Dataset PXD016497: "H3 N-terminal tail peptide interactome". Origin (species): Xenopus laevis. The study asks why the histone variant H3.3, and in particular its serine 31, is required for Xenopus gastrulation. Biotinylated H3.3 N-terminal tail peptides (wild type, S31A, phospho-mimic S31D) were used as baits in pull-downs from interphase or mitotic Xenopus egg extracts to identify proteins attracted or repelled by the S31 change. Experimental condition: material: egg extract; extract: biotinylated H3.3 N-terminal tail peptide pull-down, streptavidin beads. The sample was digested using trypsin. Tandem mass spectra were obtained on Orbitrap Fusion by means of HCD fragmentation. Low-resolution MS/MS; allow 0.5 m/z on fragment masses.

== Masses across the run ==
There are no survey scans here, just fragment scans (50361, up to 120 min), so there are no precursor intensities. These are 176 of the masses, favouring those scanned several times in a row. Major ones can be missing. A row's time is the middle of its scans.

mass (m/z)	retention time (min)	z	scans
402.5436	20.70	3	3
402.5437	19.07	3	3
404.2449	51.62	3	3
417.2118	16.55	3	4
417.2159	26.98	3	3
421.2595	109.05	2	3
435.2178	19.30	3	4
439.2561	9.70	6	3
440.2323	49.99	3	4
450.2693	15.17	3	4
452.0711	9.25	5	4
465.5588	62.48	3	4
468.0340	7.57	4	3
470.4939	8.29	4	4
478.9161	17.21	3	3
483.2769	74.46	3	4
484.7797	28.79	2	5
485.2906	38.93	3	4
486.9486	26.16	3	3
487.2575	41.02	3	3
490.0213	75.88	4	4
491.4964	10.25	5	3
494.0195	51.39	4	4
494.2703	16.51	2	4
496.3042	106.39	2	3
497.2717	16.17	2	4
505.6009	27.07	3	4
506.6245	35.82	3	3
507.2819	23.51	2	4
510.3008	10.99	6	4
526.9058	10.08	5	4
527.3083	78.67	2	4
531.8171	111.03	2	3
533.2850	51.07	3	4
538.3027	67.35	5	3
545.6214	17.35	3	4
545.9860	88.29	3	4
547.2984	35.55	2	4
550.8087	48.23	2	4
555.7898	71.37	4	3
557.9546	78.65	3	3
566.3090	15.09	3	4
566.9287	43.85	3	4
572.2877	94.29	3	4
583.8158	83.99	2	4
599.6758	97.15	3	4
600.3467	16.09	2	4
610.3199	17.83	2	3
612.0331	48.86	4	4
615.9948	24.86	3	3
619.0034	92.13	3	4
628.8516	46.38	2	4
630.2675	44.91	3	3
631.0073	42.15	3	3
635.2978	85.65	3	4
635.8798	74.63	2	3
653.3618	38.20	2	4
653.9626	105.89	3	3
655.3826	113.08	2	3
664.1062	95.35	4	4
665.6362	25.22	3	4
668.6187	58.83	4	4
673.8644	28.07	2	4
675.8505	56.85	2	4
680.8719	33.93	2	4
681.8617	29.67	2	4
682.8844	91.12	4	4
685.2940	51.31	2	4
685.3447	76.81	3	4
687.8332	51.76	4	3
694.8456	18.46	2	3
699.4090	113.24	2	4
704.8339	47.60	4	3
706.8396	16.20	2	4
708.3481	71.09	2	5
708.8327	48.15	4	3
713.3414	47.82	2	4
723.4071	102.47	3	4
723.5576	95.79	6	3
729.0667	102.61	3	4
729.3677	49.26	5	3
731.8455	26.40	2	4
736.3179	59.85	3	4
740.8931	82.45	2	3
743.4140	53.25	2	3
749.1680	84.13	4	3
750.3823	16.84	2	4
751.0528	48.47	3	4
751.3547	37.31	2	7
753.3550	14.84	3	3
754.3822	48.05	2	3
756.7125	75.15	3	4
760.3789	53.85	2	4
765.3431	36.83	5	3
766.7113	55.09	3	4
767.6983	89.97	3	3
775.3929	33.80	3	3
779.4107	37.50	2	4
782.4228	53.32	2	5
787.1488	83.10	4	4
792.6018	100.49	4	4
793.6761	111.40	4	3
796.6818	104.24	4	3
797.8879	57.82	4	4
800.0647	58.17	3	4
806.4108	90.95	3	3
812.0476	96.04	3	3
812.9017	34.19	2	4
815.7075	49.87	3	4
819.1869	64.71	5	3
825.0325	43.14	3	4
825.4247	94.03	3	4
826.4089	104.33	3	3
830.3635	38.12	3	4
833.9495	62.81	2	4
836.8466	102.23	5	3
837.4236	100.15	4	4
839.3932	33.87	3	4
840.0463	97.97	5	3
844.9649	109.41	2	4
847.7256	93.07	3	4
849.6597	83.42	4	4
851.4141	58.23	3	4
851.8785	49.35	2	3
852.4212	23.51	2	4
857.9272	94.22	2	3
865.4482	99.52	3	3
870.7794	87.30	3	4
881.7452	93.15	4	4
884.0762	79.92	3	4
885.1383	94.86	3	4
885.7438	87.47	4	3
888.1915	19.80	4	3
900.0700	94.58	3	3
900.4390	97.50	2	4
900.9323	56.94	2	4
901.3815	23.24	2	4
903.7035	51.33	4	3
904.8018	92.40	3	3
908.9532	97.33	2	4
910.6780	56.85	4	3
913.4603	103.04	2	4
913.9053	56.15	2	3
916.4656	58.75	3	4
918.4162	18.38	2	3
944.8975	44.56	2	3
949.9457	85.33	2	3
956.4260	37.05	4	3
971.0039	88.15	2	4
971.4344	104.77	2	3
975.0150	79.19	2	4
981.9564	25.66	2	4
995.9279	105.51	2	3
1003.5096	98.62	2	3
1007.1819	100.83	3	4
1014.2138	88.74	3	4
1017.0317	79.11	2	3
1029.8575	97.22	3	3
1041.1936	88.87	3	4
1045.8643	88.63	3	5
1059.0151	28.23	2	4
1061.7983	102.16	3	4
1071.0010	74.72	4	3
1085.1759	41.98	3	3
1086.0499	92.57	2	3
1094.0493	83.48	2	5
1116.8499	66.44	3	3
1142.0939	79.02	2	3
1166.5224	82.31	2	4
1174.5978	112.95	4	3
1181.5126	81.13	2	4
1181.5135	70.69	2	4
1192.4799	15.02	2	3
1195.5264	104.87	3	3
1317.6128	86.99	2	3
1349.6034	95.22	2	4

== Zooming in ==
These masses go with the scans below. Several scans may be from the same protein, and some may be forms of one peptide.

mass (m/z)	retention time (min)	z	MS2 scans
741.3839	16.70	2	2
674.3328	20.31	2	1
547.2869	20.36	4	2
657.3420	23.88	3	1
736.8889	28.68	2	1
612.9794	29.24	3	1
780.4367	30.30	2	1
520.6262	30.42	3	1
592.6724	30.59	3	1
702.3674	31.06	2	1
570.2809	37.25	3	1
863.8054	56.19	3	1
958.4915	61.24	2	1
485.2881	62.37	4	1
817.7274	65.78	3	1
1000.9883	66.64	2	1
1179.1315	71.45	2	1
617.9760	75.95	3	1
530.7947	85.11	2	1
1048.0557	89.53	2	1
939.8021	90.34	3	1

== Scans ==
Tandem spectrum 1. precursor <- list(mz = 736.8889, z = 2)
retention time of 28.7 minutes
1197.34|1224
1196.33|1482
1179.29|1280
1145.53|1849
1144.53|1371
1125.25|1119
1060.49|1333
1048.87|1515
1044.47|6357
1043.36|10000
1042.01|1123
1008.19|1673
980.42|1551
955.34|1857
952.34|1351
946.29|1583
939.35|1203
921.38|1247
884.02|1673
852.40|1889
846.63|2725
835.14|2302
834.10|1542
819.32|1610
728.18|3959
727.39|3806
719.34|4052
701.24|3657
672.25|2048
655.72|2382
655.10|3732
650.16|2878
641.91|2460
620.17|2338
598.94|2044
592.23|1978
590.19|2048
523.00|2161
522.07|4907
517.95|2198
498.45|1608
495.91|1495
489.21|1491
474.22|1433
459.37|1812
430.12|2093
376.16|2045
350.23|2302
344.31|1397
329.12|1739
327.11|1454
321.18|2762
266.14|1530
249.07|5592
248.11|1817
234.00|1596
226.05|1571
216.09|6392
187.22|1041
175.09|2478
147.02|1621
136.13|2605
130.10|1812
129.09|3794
Putative peptide: TNLTPGAGNGTLGATK
Match confidence: 0.99
Other contenders: nothing close
Labelled peaks: 1043.36: y12 | 216.09: b2 | 1044.47: y12 isotope | 522.07: y12²⁺ | 728.18: precursor-H2O²⁺ | 129.09: y1-H2O | 655.10: b7 | 430.12: b4 | 590.19: y6 | 376.16: y4 | 248.11: y2 | 329.12: b3 | 147.02: y1 | 946.29: y11 | 489.21: y5 | 1144.53: y13

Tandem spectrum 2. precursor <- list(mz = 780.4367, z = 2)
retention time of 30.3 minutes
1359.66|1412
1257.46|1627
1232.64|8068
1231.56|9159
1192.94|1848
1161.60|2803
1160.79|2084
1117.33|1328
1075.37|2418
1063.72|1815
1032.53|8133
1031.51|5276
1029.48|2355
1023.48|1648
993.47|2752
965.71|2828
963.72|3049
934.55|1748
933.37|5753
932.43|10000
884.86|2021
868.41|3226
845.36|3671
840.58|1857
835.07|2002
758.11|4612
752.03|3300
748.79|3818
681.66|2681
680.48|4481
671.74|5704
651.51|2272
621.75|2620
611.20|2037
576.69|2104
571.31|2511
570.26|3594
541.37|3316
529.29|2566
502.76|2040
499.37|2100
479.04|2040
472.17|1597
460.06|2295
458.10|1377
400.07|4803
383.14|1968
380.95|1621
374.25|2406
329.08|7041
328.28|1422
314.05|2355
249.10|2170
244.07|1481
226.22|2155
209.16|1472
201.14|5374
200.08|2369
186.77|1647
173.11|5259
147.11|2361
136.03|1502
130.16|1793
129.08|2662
Putative peptide: SLQAEVSSSTPVKVK
Match confidence: 0.99
Other contenders: nothing close
Labelled peaks: 932.43: y9 | 1231.56: y12 | 1232.64: y12 isotope | 329.08: b3 | 933.37: y9 isotope | 201.14: b2 | 1031.51: y10 | 173.11: a2 | 400.07: b4 | 680.48: y13²⁺ | 845.36: y8 | 570.26: y5 | 129.08: y1-H2O | 529.29: b5 | 374.25: y3 | 147.11: y1 | 611.20: b6-NH3 | 383.14: b4-NH3 | 1359.66: y13

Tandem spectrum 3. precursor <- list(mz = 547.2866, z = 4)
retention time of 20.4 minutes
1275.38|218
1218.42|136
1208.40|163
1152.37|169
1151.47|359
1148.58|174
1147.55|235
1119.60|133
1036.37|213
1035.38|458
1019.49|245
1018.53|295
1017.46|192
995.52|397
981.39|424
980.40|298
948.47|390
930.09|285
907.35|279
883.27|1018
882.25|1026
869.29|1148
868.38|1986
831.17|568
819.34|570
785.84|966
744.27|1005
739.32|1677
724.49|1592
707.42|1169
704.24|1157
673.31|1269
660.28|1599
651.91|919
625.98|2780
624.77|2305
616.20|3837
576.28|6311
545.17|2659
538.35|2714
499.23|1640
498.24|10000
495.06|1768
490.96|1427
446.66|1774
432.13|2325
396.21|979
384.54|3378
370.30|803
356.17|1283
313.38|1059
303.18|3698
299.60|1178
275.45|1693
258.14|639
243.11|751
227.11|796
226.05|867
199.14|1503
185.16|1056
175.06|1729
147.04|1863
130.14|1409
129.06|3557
Putative peptide: ASHQAMLQQRPPPQALEQR
Match confidence: 0.99
Other contenders: nothing close
Labelled peaks: 498.24: b9²⁺ | 576.28: b10²⁺ | 616.20: y5 | 303.18: y2 | 384.54: b10³⁺ | 625.98: b6 | 545.17: y4 | 432.13: y3 | 624.77: b11²⁺ | 495.06: b5 | 175.06: y1 | 739.32: b7 | 660.28: y11²⁺ | 724.49: y12²⁺ | 673.31: b12²⁺ | 882.25: y15²⁺ | 744.27: y6 | 785.84: b14²⁺ | 370.30: b7²⁺ | 1035.38: y9 | 995.52: b9 | 1151.47: b10 | 1018.53: y9-NH3 | 1036.37: y9 isotope | 1152.37: b10 isotope

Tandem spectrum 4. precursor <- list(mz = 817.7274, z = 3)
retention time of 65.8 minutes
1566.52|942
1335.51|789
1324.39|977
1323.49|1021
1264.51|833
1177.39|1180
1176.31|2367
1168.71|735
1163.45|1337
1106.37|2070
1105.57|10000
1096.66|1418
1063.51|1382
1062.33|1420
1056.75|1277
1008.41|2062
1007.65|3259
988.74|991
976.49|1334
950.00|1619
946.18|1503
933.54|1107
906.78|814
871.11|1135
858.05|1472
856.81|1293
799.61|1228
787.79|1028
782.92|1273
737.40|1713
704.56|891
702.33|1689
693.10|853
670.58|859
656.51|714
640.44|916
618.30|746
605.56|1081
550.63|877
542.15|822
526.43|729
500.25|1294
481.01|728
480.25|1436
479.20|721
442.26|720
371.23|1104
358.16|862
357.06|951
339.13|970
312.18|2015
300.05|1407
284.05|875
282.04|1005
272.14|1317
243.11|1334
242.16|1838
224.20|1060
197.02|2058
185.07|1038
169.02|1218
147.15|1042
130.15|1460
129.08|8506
Putative peptide: KLPVDSVFNKFDDEDSDEVPR
Match confidence: 0.99
Other contenders: nothing close
Labelled peaks: 1105.57: y19²⁺ | 1007.65: y17²⁺ | 1176.31: y10 | 242.16: b2 | 737.40: y19³⁺ | 702.33: y6 | 950.00: y16²⁺ | 1096.66: y19-H2O²⁺ | 976.49: b17²⁺ | 272.14: y2 | 500.25: y4 | 856.81: y14²⁺ | 1177.39: y10 isotope | 371.23: y3 | 224.20: b2-H2O | 1323.49: y11 | 1324.39: y11 isotope | 339.13: b3 | 640.44: b6 | 906.78: y15²⁺

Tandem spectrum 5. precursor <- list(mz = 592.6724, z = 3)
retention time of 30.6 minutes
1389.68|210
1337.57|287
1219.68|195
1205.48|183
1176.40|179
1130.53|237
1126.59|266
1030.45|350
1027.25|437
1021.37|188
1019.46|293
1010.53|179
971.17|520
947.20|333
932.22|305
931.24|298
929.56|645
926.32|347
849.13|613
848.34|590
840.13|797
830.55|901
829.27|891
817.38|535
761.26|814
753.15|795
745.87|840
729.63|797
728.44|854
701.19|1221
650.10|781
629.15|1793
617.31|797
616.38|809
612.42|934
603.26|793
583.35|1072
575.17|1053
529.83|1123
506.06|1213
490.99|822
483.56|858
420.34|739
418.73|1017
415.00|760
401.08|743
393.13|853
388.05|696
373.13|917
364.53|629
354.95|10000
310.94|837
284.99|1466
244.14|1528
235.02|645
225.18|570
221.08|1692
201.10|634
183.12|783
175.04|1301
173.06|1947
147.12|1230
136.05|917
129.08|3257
Putative peptide: VNKPNPPTVTVVNTAPK
Match confidence: 0.99
Other contenders: nothing close
Labelled peaks: 129.08: y1-H2O | 629.15: y6 | 244.14: y2 | 147.12: y1 | 612.42: y12²⁺ | 829.27: y8 | 728.44: y7 | 603.26: y12-H2O²⁺ | 650.10: b6 | 415.00: y8²⁺ | 929.56: b9-H2O | 364.53: y7²⁺ | 848.34: b8 | 1030.45: b10-H2O | 1337.57: y13 | 1126.59: y11 | 1130.53: b11-NH3

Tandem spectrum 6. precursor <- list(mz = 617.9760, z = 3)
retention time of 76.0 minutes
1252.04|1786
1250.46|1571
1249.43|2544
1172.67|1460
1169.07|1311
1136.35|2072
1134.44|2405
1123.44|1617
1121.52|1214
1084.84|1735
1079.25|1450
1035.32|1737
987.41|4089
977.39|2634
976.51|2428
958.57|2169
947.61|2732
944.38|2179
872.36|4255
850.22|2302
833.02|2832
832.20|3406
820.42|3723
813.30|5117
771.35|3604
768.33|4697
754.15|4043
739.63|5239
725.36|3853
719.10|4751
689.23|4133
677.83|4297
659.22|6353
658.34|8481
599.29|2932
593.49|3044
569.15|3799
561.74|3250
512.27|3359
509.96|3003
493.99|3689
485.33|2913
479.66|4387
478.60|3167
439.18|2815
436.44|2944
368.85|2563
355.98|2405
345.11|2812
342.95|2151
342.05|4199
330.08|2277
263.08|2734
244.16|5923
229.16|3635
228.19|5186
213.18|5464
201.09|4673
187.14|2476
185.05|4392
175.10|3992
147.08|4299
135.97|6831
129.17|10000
Putative peptide: VQFDIDFDTLPREEK
Match confidence: 0.99
Other contenders: nothing close
Labelled peaks: 129.17: y1-H2O | 658.34: y5 | 739.63: y12²⁺ | 228.19: b2 | 813.30: y13²⁺ | 147.08: y1 | 872.36: y7 | 987.41: y8 | 771.35: y6 | 485.33: y8-H2O²⁺ | 1249.43: y10 | 1134.44: y9 | 330.08: y8³⁺ or y5²⁺ | 1250.46: y10 isotope

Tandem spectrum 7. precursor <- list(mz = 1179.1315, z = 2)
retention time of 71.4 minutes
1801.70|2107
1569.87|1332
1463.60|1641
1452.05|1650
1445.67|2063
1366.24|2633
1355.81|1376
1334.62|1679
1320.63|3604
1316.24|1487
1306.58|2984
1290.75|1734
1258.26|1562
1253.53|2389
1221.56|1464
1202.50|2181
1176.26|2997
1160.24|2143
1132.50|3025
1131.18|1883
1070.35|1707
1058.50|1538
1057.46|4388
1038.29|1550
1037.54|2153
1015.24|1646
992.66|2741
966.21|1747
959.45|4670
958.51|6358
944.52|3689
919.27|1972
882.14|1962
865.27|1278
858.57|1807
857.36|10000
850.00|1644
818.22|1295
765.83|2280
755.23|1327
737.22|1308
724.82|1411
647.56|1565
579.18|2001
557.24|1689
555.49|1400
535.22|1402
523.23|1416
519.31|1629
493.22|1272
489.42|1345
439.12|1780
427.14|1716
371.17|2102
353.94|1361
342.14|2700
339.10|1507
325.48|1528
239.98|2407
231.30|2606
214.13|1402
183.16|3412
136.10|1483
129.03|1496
Putative peptide: VNQQSPIQQNYVTPLQATISK
Match confidence: 0.99
Other contenders: nothing close
Labelled peaks: 857.36: y8 | 958.51: y9 | 959.45: y9 isotope | 1057.46: y10 | 944.52: y17²⁺ | 342.14: b3 | 1202.50: y11-H2O | 1445.67: y13-NH3 | 557.24: b5 | 1334.62: y12 | 519.31: y5 | 1058.50: y10 isotope | 129.03: y1-H2O | 136.10: immonium Y | 214.13: b2

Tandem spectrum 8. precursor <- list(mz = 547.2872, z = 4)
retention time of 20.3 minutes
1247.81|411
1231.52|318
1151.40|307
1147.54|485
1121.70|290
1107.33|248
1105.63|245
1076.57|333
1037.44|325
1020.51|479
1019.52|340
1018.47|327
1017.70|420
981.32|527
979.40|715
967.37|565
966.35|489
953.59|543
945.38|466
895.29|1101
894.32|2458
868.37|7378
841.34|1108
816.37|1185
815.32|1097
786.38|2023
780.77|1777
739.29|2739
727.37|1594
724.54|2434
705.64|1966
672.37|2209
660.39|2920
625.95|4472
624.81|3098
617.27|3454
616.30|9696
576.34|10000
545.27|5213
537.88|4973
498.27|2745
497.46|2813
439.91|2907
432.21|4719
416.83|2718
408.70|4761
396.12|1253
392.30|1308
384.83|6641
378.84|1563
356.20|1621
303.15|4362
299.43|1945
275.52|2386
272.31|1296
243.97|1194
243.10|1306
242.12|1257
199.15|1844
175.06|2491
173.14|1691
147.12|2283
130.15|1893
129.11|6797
The same precursor as scan 3 and at about the same time. The peaks in common include that scan's b11²⁺, y1, y2, y3, y4, y5, y11²⁺ and y12²⁺.
Putative peptide: ASHQAMLQQRPPPQALEQR
Match confidence: 0.99
Other contenders: nothing close
Labelled peaks: 576.34: b10²⁺ | 616.30: y5 | 384.83: b10³⁺ | 545.27: y4 | 432.21: y3 | 303.15: y2 | 617.27: y5 isotope | 624.81: b11²⁺ | 660.39: y11²⁺ | 739.29: b7 | 416.83: b11³⁺ | 175.06: y1 | 724.54: y12²⁺ | 786.38: b14²⁺ | 705.64: y18³⁺ | 780.77: y13²⁺ | 727.37: y6-NH3 | 396.12: a4 | 841.34: y7 | 1231.52: b11-NH3 | 1151.40: b10

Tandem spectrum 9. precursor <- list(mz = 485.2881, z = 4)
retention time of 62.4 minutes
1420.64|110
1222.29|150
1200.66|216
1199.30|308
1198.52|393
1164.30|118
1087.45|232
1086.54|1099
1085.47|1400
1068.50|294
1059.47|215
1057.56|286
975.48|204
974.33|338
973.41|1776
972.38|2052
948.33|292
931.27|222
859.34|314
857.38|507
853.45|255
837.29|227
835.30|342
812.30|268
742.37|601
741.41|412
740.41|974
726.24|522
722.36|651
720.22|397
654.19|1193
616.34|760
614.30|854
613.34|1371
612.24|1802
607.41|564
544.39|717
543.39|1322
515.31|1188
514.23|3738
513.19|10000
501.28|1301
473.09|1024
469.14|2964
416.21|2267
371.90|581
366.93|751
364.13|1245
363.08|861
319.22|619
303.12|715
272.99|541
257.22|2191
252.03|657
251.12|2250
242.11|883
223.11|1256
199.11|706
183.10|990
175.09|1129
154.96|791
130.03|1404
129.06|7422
Putative peptide: LHLHIQDDLLKVPLQR
Match confidence: 0.99
Other contenders: nothing close
Labelled peaks: 513.19: y4 | 514.23: y4 isotope | 416.21: y3 | 251.12: b2 | 257.22: y4²⁺ | 972.38: b8 | 612.24: y5 | 1085.47: b9 | 543.39: b9²⁺ | 501.28: b4 | 223.11: a2 | 364.13: b3 | 175.09: y1 | 1086.54: b9 isotope | 183.10: b3²⁺ | 740.41: y6 | 303.12: y2 | 722.36: y6-H2O | 742.37: b6 | 857.38: b7 | 741.41: y6 isotope | 1198.52: b10 | 1068.50: b9-NH3 | 853.45: y7

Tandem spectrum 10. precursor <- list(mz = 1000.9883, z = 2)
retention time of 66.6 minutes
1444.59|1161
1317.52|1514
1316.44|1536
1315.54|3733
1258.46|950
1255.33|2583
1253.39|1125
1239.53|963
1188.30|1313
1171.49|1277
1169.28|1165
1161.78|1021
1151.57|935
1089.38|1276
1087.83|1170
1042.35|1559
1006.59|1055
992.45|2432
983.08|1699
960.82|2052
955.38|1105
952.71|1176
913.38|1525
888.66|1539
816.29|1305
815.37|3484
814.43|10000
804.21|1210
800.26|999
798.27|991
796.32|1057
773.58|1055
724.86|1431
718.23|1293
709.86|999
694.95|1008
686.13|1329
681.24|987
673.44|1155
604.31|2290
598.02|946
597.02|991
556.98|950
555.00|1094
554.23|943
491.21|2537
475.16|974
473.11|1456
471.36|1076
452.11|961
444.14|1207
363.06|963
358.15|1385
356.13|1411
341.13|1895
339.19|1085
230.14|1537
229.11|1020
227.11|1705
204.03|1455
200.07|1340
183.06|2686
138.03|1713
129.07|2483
Putative peptide: AQEDLEGSEEVPLIQTKD
Match confidence: 0.99
Other contenders: nothing close
Labelled peaks: 814.43: y7 | 1315.54: y12 | 815.37: y7 isotope | 183.06: b2-NH3 | 491.21: y4 | 604.31: y5 | 1042.35: y9 | 1316.44: y12 isotope | 913.38: y8 | 473.11: y4-H2O | 200.07: b2 | 686.13: b6 | 1171.49: y10 | 444.14: b4 | 1169.28: b11-H2O | 1444.59: y13 | 796.32: y7-H2O | 363.06: y3 | 1258.46: y11 | 556.98: b5

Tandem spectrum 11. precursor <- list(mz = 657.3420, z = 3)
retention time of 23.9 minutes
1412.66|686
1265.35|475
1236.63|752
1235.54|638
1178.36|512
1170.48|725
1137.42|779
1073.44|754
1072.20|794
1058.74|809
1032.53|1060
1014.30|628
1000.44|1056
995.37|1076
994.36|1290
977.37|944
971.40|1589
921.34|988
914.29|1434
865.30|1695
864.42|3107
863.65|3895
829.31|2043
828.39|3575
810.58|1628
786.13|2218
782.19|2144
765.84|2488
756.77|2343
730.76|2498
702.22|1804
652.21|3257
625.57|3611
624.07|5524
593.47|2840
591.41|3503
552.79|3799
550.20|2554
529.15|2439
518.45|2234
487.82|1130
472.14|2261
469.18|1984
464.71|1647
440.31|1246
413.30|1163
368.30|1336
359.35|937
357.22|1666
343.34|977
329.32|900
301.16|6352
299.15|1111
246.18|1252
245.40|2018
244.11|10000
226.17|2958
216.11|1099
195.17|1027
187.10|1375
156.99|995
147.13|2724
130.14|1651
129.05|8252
Putative peptide: ADQPSHASSLIAGHSAPVPK
Match confidence: 0.99
Other contenders: nothing close
Labelled peaks: 244.11: y2 | 129.05: y1-H2O | 863.65: y9 | 552.79: y17³⁺ | 828.39: y17²⁺ | 226.17: y2-H2O | 147.13: y1 | 730.76: b15²⁺ | 765.84: b16²⁺ | 187.10: b2 | 368.30: y7²⁺ | 994.36: b10 | 440.31: y4 | 343.34: y3 | 1235.54: b13 | 1178.36: b12

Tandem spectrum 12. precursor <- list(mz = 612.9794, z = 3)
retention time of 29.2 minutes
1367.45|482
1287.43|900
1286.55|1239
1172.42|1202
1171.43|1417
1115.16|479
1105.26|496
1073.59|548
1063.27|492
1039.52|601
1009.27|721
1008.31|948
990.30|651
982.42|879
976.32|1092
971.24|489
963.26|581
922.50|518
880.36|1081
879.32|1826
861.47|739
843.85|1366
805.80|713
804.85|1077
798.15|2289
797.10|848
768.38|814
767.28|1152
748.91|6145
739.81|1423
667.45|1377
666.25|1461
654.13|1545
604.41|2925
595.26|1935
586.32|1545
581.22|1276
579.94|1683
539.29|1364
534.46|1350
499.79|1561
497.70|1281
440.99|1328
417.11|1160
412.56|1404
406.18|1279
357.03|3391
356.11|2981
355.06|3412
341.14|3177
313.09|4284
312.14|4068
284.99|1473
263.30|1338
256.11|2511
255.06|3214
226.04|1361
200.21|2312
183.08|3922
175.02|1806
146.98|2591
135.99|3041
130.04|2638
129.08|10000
Putative peptide: KLVPLDYEDDDKTSAK
Match confidence: 0.99
Other contenders: nothing close
Labelled peaks: 129.08: y1-H2O | 748.91: y13²⁺ | 313.09: a3 | 341.14: b3 | 135.99: immonium Y | 146.98: y1 | 798.15: y14²⁺ | 595.26: b10²⁺ | 879.32: y8 | 499.79: y13³⁺ | 666.25: b6 | 739.81: y13-H2O²⁺ | 1171.43: y10 | 406.18: y4 | 1286.55: y11 | 1172.42: y10 isotope | 767.28: b13²⁺ | 880.36: y8 isotope | 1008.31: y9 | 1287.43: y11 isotope | 1009.27: y9 isotope | 990.30: y9-H2O | 1073.59: b9

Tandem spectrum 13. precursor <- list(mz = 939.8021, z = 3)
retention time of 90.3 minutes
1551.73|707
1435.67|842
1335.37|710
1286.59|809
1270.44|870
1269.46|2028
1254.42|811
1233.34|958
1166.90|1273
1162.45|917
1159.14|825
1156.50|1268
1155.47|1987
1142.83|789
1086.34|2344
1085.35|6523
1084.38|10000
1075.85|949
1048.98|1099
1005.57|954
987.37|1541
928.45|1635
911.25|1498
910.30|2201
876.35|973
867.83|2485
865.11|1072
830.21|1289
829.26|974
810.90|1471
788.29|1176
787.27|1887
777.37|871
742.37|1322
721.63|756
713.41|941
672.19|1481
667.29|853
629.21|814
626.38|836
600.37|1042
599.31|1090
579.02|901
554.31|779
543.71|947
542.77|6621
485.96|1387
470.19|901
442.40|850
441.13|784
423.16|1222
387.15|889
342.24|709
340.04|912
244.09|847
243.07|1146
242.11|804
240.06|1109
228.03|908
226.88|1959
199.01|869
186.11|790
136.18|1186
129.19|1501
Putative peptide: GSIEVLIKEYSSELNAPSLDSDSHAR
Match confidence: 0.90
Other contenders: nothing close
Labelled peaks: 1084.38: y10 | 542.77: y10²⁺ | 1085.35: y10 isotope | 867.83: b16²⁺ | 1269.46: y12 | 1155.47: y11 | 787.27: y7 | 987.37: y9 | 672.19: y6 | 1166.90: y21²⁺ | 1156.50: y11 isotope | 788.29: y7 isotope | 240.06: b3-H2O | 599.31: b6 | 470.19: y4 | 387.15: b4 | 1270.44: y12 isotope | 1435.67: b13 | 1286.59: b24²⁺

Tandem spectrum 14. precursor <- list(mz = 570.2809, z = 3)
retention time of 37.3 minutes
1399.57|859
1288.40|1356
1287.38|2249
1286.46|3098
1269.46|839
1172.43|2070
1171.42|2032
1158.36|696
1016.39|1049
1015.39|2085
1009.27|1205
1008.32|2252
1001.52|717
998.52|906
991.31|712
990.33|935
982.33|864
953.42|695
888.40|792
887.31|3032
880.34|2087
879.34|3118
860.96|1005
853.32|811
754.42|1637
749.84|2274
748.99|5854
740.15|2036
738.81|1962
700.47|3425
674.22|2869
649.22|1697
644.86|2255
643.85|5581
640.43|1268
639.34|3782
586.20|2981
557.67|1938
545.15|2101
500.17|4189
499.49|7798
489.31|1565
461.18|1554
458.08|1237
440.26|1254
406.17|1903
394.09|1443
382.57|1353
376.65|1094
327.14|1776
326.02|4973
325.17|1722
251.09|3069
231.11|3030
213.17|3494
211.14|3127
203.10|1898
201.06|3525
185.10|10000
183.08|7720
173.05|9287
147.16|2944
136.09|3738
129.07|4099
Against scan 12, this peptide measures about 128.10 Da lighter. The peaks in common include scan 12's y1, y4, y8, y9, y10, y11, y13²⁺ and y13³⁺. Shifted by that mass: that scan's b3 to 213.17 (b2 here).
Putative peptide: LVPLDYEDDDKTSAK
Match confidence: 0.99
Other contenders: nothing close
Labelled peaks: 185.10: a2 | 499.49: y13³⁺ | 748.99: y13²⁺ | 643.85: y11²⁺ | 129.07: y1-H2O | 136.09: immonium Y | 213.17: b2 | 700.47: y12²⁺ | 879.34: y8 | 1286.46: y11 | 586.20: y10²⁺ | 147.16: y1 | 1008.32: y9 | 1287.38: y11 isotope | 880.34: y8 isotope | 1171.42: y10 | 406.17: y4 | 325.17: y6²⁺ | 649.22: y6 | 382.57: y7²⁺ | 440.26: y8²⁺ | 1009.27: y9 isotope | 1399.57: y12 | 1269.46: y11-NH3

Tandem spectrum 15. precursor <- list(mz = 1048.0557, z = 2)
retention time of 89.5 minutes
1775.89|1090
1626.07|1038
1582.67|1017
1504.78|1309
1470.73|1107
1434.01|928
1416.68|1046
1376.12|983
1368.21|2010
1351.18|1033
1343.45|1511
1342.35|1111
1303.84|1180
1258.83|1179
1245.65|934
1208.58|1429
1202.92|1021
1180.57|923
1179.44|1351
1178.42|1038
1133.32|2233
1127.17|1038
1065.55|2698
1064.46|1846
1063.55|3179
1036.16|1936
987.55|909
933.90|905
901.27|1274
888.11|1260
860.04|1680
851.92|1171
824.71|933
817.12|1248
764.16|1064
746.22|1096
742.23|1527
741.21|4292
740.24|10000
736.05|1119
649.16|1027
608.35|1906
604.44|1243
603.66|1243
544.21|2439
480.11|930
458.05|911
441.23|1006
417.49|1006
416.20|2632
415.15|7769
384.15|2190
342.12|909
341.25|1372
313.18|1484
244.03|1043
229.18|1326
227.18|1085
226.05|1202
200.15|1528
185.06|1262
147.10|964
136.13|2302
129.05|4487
Putative peptide: IAQALQEYDPLLPVEPGNK
Match confidence: 0.99
Other contenders: nothing close
Labelled peaks: 740.24: y7 | 415.15: y4 | 129.05: y1-H2O | 741.21: y7 isotope | 1063.55: y10 | 416.20: y4 isotope | 544.21: y5 | 136.13: immonium Y | 384.15: b4 | 608.35: b6-NH3 | 1064.46: y10 isotope | 313.18: b3 | 185.06: b2 | 736.05: y13²⁺ | 1470.73: y13 | 244.03: y2-NH3 | 147.10: y1

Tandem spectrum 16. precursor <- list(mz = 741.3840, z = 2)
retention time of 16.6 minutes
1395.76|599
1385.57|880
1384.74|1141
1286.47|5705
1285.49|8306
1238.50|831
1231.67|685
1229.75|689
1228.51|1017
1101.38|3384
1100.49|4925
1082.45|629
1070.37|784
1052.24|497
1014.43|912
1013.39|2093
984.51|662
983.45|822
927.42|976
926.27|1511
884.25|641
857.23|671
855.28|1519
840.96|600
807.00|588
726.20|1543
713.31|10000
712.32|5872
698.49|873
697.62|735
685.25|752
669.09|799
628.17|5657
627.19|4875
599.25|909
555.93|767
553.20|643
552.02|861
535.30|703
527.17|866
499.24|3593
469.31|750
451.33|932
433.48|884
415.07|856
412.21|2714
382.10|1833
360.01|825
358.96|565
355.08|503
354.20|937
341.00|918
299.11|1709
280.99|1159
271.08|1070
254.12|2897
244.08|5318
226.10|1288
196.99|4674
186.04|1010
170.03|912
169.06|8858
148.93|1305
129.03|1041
Putative peptide: PVGQSSAEQVSPAPK
Match confidence: 0.99
Other contenders: nothing close
Labelled peaks: 169.06: a2 | 1285.49: y13 | 1286.47: y13 isotope | 244.08: y2 | 1100.49: y11 | 627.19: b7 | 196.99: b2 | 499.24: y5 | 1101.38: y11 isotope | 254.12: b3 | 412.21: y4 | 1013.39: y10 | 382.10: b4 | 726.20: y7 | 855.28: y8 | 926.27: y9 | 226.10: a3 or y2-H2O | 1384.74: y14 | 129.03: y1-H2O | 1228.51: y12 | 927.42: y9 isotope | 354.20: a4 | 1014.43: y10 isotope | 599.25: a7 | 1385.57: y14 isotope | 1238.50: b13 | 983.45: b10 | 1070.37: b11 | 469.31: b5 | 884.25: b9 | 1082.45: y11-H2O

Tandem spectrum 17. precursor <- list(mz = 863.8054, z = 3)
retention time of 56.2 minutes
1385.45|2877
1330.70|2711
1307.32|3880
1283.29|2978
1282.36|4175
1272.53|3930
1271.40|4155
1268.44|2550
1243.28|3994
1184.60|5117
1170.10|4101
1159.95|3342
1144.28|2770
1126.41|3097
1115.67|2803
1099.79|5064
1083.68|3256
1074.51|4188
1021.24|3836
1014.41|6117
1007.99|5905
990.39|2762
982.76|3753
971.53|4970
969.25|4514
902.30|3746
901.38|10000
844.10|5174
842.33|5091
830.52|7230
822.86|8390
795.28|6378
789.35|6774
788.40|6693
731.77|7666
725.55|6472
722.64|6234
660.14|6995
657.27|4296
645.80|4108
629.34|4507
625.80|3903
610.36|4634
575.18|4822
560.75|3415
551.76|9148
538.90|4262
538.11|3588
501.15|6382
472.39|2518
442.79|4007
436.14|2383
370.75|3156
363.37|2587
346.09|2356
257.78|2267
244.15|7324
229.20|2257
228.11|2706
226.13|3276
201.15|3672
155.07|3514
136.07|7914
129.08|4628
Putative peptide: KPQDLAAAHSTVVSGLIAGSSIQNPK
Match confidence: 0.90
Other contenders: nothing close
Labelled peaks: 901.38: y9 | 731.77: b15²⁺ | 244.15: y2 | 830.52: y8 | 660.14: b13²⁺ | 788.40: b16²⁺ | 795.28: b8 | 1014.41: y10 | 1184.60: y12 | 610.36: b12²⁺ | 129.08: y1-H2O | 969.25: y20²⁺ | 902.30: y9 isotope | 560.75: b11²⁺ | 226.13: b2 or y2-H2O

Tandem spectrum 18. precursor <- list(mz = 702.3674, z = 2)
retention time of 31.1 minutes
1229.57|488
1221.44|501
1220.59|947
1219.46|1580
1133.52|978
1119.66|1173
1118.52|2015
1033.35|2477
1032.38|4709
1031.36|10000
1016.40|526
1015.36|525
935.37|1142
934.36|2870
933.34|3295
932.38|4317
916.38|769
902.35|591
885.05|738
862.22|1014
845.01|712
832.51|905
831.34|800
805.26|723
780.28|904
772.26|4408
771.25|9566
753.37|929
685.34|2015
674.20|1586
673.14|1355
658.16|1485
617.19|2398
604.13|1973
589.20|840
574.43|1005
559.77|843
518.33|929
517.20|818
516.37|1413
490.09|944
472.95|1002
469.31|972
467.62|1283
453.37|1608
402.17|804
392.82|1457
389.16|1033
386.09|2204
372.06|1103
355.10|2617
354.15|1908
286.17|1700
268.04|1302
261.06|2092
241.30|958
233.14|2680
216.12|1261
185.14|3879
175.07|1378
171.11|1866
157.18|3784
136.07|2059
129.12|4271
Putative peptide: ALTSPYPGSQVQR
Match confidence: 0.99
Other contenders: nothing close
Labelled peaks: 1031.36: y9 | 771.25: y7 | 1032.38: y9 isotope | 772.26: y7 isotope | 185.14: b2 | 157.18: a2 or y1-H2O | 934.36: y8 | 355.10: b4-H2O | 617.19: y5 | 386.09: y7²⁺ | 136.07: immonium Y | 1118.52: y10 | 286.17: b3 | 674.20: y6 | 1219.46: y11 | 516.37: y9²⁺ | 175.07: y1 | 268.04: b3-H2O | 467.62: y8²⁺ | 1119.66: y10 isotope | 935.37: y8 isotope | 1220.59: y11 isotope | 559.77: y10²⁺ | 402.17: y3 | 916.38: y8-H2O | 1229.57: b12

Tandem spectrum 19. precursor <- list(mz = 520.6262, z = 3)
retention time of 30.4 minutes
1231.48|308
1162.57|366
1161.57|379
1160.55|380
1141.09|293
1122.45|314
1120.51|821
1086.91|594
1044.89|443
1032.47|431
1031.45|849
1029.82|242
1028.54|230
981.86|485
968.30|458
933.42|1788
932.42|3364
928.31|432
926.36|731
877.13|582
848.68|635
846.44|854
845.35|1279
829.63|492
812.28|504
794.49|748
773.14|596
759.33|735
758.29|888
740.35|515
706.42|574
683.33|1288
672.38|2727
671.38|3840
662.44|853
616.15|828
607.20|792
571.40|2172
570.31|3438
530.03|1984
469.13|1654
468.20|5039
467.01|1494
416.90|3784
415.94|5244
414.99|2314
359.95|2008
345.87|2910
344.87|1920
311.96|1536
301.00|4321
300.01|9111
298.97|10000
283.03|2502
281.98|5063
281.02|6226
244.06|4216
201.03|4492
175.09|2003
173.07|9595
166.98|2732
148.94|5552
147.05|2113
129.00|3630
Same neutral mass as scan 2, at another charge and at about the same time. Shared peaks include that scan's b2, y1, y5, y8, y9, y10 and y12.
Putative peptide: SLQAEVSSSTPVKVK
Match confidence: 0.99
Other contenders: nothing close
Labelled peaks: 173.07: a2 | 201.03: b2 | 671.38: y6 | 129.00: y1-H2O | 570.31: y5 | 932.42: y9 | 147.05: y1 | 344.87: y10³⁺ | 933.42: y9 isotope | 467.01: y9²⁺ | 845.35: y8 | 758.29: y7 | 846.44: y8 isotope | 1031.45: y10 | 616.15: y12²⁺ | 740.35: y7-H2O | 1032.47: y10 isotope | 1160.55: y11 | 1231.48: y12

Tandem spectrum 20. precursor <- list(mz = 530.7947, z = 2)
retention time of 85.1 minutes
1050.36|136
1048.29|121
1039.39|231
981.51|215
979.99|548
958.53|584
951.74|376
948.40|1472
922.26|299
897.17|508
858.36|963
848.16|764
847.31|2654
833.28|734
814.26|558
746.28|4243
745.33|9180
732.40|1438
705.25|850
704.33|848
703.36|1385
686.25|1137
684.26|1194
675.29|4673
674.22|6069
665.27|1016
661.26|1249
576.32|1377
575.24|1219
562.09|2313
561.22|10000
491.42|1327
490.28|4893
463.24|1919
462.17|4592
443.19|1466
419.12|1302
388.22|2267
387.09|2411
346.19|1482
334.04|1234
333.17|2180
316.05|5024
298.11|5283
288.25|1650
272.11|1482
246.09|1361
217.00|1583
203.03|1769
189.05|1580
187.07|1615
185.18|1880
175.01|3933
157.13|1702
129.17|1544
Putative peptide: DSLALAAMLR
Match confidence: 0.99
Other contenders: nothing close
Labelled peaks: 561.22: y5 | 745.33: y7 | 674.22: y6 | 298.11: b3-H2O | 316.05: b3 | 490.28: y4 | 746.28: y7 isotope | 175.01: y1 or a2 | 387.09: b4 | 562.09: y5 isotope | 203.03: b2 | 288.25: y2 | 491.42: y4 isotope | 419.12: y3 | 858.36: y8

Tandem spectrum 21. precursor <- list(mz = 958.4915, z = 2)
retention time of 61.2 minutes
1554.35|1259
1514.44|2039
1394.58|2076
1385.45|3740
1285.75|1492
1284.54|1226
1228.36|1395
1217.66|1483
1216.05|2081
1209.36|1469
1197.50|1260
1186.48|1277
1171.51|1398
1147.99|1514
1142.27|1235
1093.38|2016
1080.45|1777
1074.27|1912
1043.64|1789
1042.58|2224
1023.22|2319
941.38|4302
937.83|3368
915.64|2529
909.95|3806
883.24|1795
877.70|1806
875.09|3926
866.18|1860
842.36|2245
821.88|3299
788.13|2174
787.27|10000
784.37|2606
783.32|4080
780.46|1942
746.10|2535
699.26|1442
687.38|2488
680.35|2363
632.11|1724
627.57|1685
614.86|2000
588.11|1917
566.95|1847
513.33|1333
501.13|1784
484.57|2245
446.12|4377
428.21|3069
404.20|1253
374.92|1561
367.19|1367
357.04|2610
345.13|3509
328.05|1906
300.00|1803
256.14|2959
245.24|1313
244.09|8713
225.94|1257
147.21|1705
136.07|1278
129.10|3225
Putative peptide: AALFQTNQTSAPEEALPK
Match confidence: 0.99
Other contenders: nothing close
Labelled peaks: 244.09: y2 | 941.38: y9 | 783.32: y7 | 1385.45: y13 | 821.88: y15-H2O²⁺ | 129.10: y1-H2O | 428.21: y4 | 256.14: b3 | 357.04: y3 | 784.37: y7 isotope | 746.10: b7 | 1042.58: y10 | 1043.64: y10 isotope | 632.11: b6 | 147.21: y1 | 513.33: b5-H2O | 225.94: y2-H2O | 1284.54: y12

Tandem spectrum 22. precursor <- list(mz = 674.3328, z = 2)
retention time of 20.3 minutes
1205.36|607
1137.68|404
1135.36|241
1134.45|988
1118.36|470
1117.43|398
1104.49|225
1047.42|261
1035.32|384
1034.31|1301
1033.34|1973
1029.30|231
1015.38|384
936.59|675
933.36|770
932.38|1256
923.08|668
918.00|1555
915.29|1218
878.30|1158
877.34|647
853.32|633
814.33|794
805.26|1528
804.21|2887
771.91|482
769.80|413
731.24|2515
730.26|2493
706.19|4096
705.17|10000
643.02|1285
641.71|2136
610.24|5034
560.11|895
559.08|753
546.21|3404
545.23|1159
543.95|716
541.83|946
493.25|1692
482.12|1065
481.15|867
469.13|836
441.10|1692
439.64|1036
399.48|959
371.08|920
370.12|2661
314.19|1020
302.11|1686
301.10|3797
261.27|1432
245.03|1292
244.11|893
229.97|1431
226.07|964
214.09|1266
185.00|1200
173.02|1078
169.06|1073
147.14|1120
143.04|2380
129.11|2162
Putative peptide: AAATTQVPDTMNK
Match confidence: 0.99
Other contenders: nothing close
Labelled peaks: 705.17: y6 | 706.19: y6 isotope | 804.21: y7 | 143.04: b2 | 129.11: y1-H2O | 1033.34: y9 | 493.25: y4 | 805.26: y7 isotope | 261.27: y2 | 1034.31: y9 isotope | 214.09: b3 | 932.38: y8 | 915.29: y8-NH3 | 147.14: y1 | 1134.45: y10 | 244.11: y2-NH3 | 933.36: y8 isotope | 1205.36: y11 | 1117.43: y10-NH3 | 1015.38: y9-H2O | 1135.36: y10 isotope

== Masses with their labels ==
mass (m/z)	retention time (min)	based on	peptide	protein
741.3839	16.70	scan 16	PVGQSSAEQVSPAPK	Proliferation-associated SNF2-like protein (A0A974HBG5)
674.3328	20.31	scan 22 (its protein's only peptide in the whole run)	AAATTQVPDTMNK	Zona pellucida sperm-binding protein 3 (A0A974HUC6) (rests on one peptide)
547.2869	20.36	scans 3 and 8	ASHQAMLQQRPPPQALEQR	ubn2.L
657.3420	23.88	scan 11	ADQPSHASSLIAGHSAPVPK	ubn2.L
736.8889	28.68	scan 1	TNLTPGAGNGTLGATK	ubn2.L
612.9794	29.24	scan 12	KLVPLDYEDDDKTSAK	rbm25.S
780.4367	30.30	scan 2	SLQAEVSSSTPVKVK	ubn2.L
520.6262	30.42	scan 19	SLQAEVSSSTPVKVK	ubn2.L
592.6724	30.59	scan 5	VNKPNPPTVTVVNTAPK	a variant or close relative of ubn2.L
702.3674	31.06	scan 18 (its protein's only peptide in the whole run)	ALTSPYPGSQVQR	nudt9.L (rests on one peptide)
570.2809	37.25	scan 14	LVPLDYEDDDKTSAK	rbm25.S
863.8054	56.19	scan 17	KPQDLAAAHSTVVSGLIAGSSIQNPK	a variant or close relative of ubn2.L
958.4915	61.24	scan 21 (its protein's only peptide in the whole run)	AALFQTNQTSAPEEALPK	mki67.S (rests on one peptide)
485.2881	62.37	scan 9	LHLHIQDDLLKVPLQR	ubn2.L
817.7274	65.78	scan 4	KLPVDSVFNKFDDEDSDEVPR	rbm25.S
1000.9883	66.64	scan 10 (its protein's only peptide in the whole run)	AQEDLEGSEEVPLIQTKD	usp9x.S (rests on one peptide)
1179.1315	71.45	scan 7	VNQQSPIQQNYVTPLQATISK	ubn2.L
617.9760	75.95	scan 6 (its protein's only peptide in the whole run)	VQFDIDFDTLPREEK	E3 ubiquitin-protein ligase RNF213 isoform X1 (A0A8J1LJB5) (rests on one peptide)
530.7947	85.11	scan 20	DSLALAAMLR	ubn2.L
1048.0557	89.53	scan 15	IAQALQEYDPLLPVEPGNK	trub1.L
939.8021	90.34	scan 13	GSIEVLIKEYSSELNAPSLDSDSHAR	rbm25.S

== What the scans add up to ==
- Scans 1, 2, 3, 5, 7, 8, 9, 11, 17, 19 and 20: 9 peptides of Ubinuclein-2 (ubn2.L, A0A974D4G4) or of its close relatives.
- Scans 4, 12, 13 and 14: 4 peptides of RNA-binding protein 25 (rbm25.S, Q08B25). These scans cover residues 206-231, 659-679 and 682-697 of its 814 residues.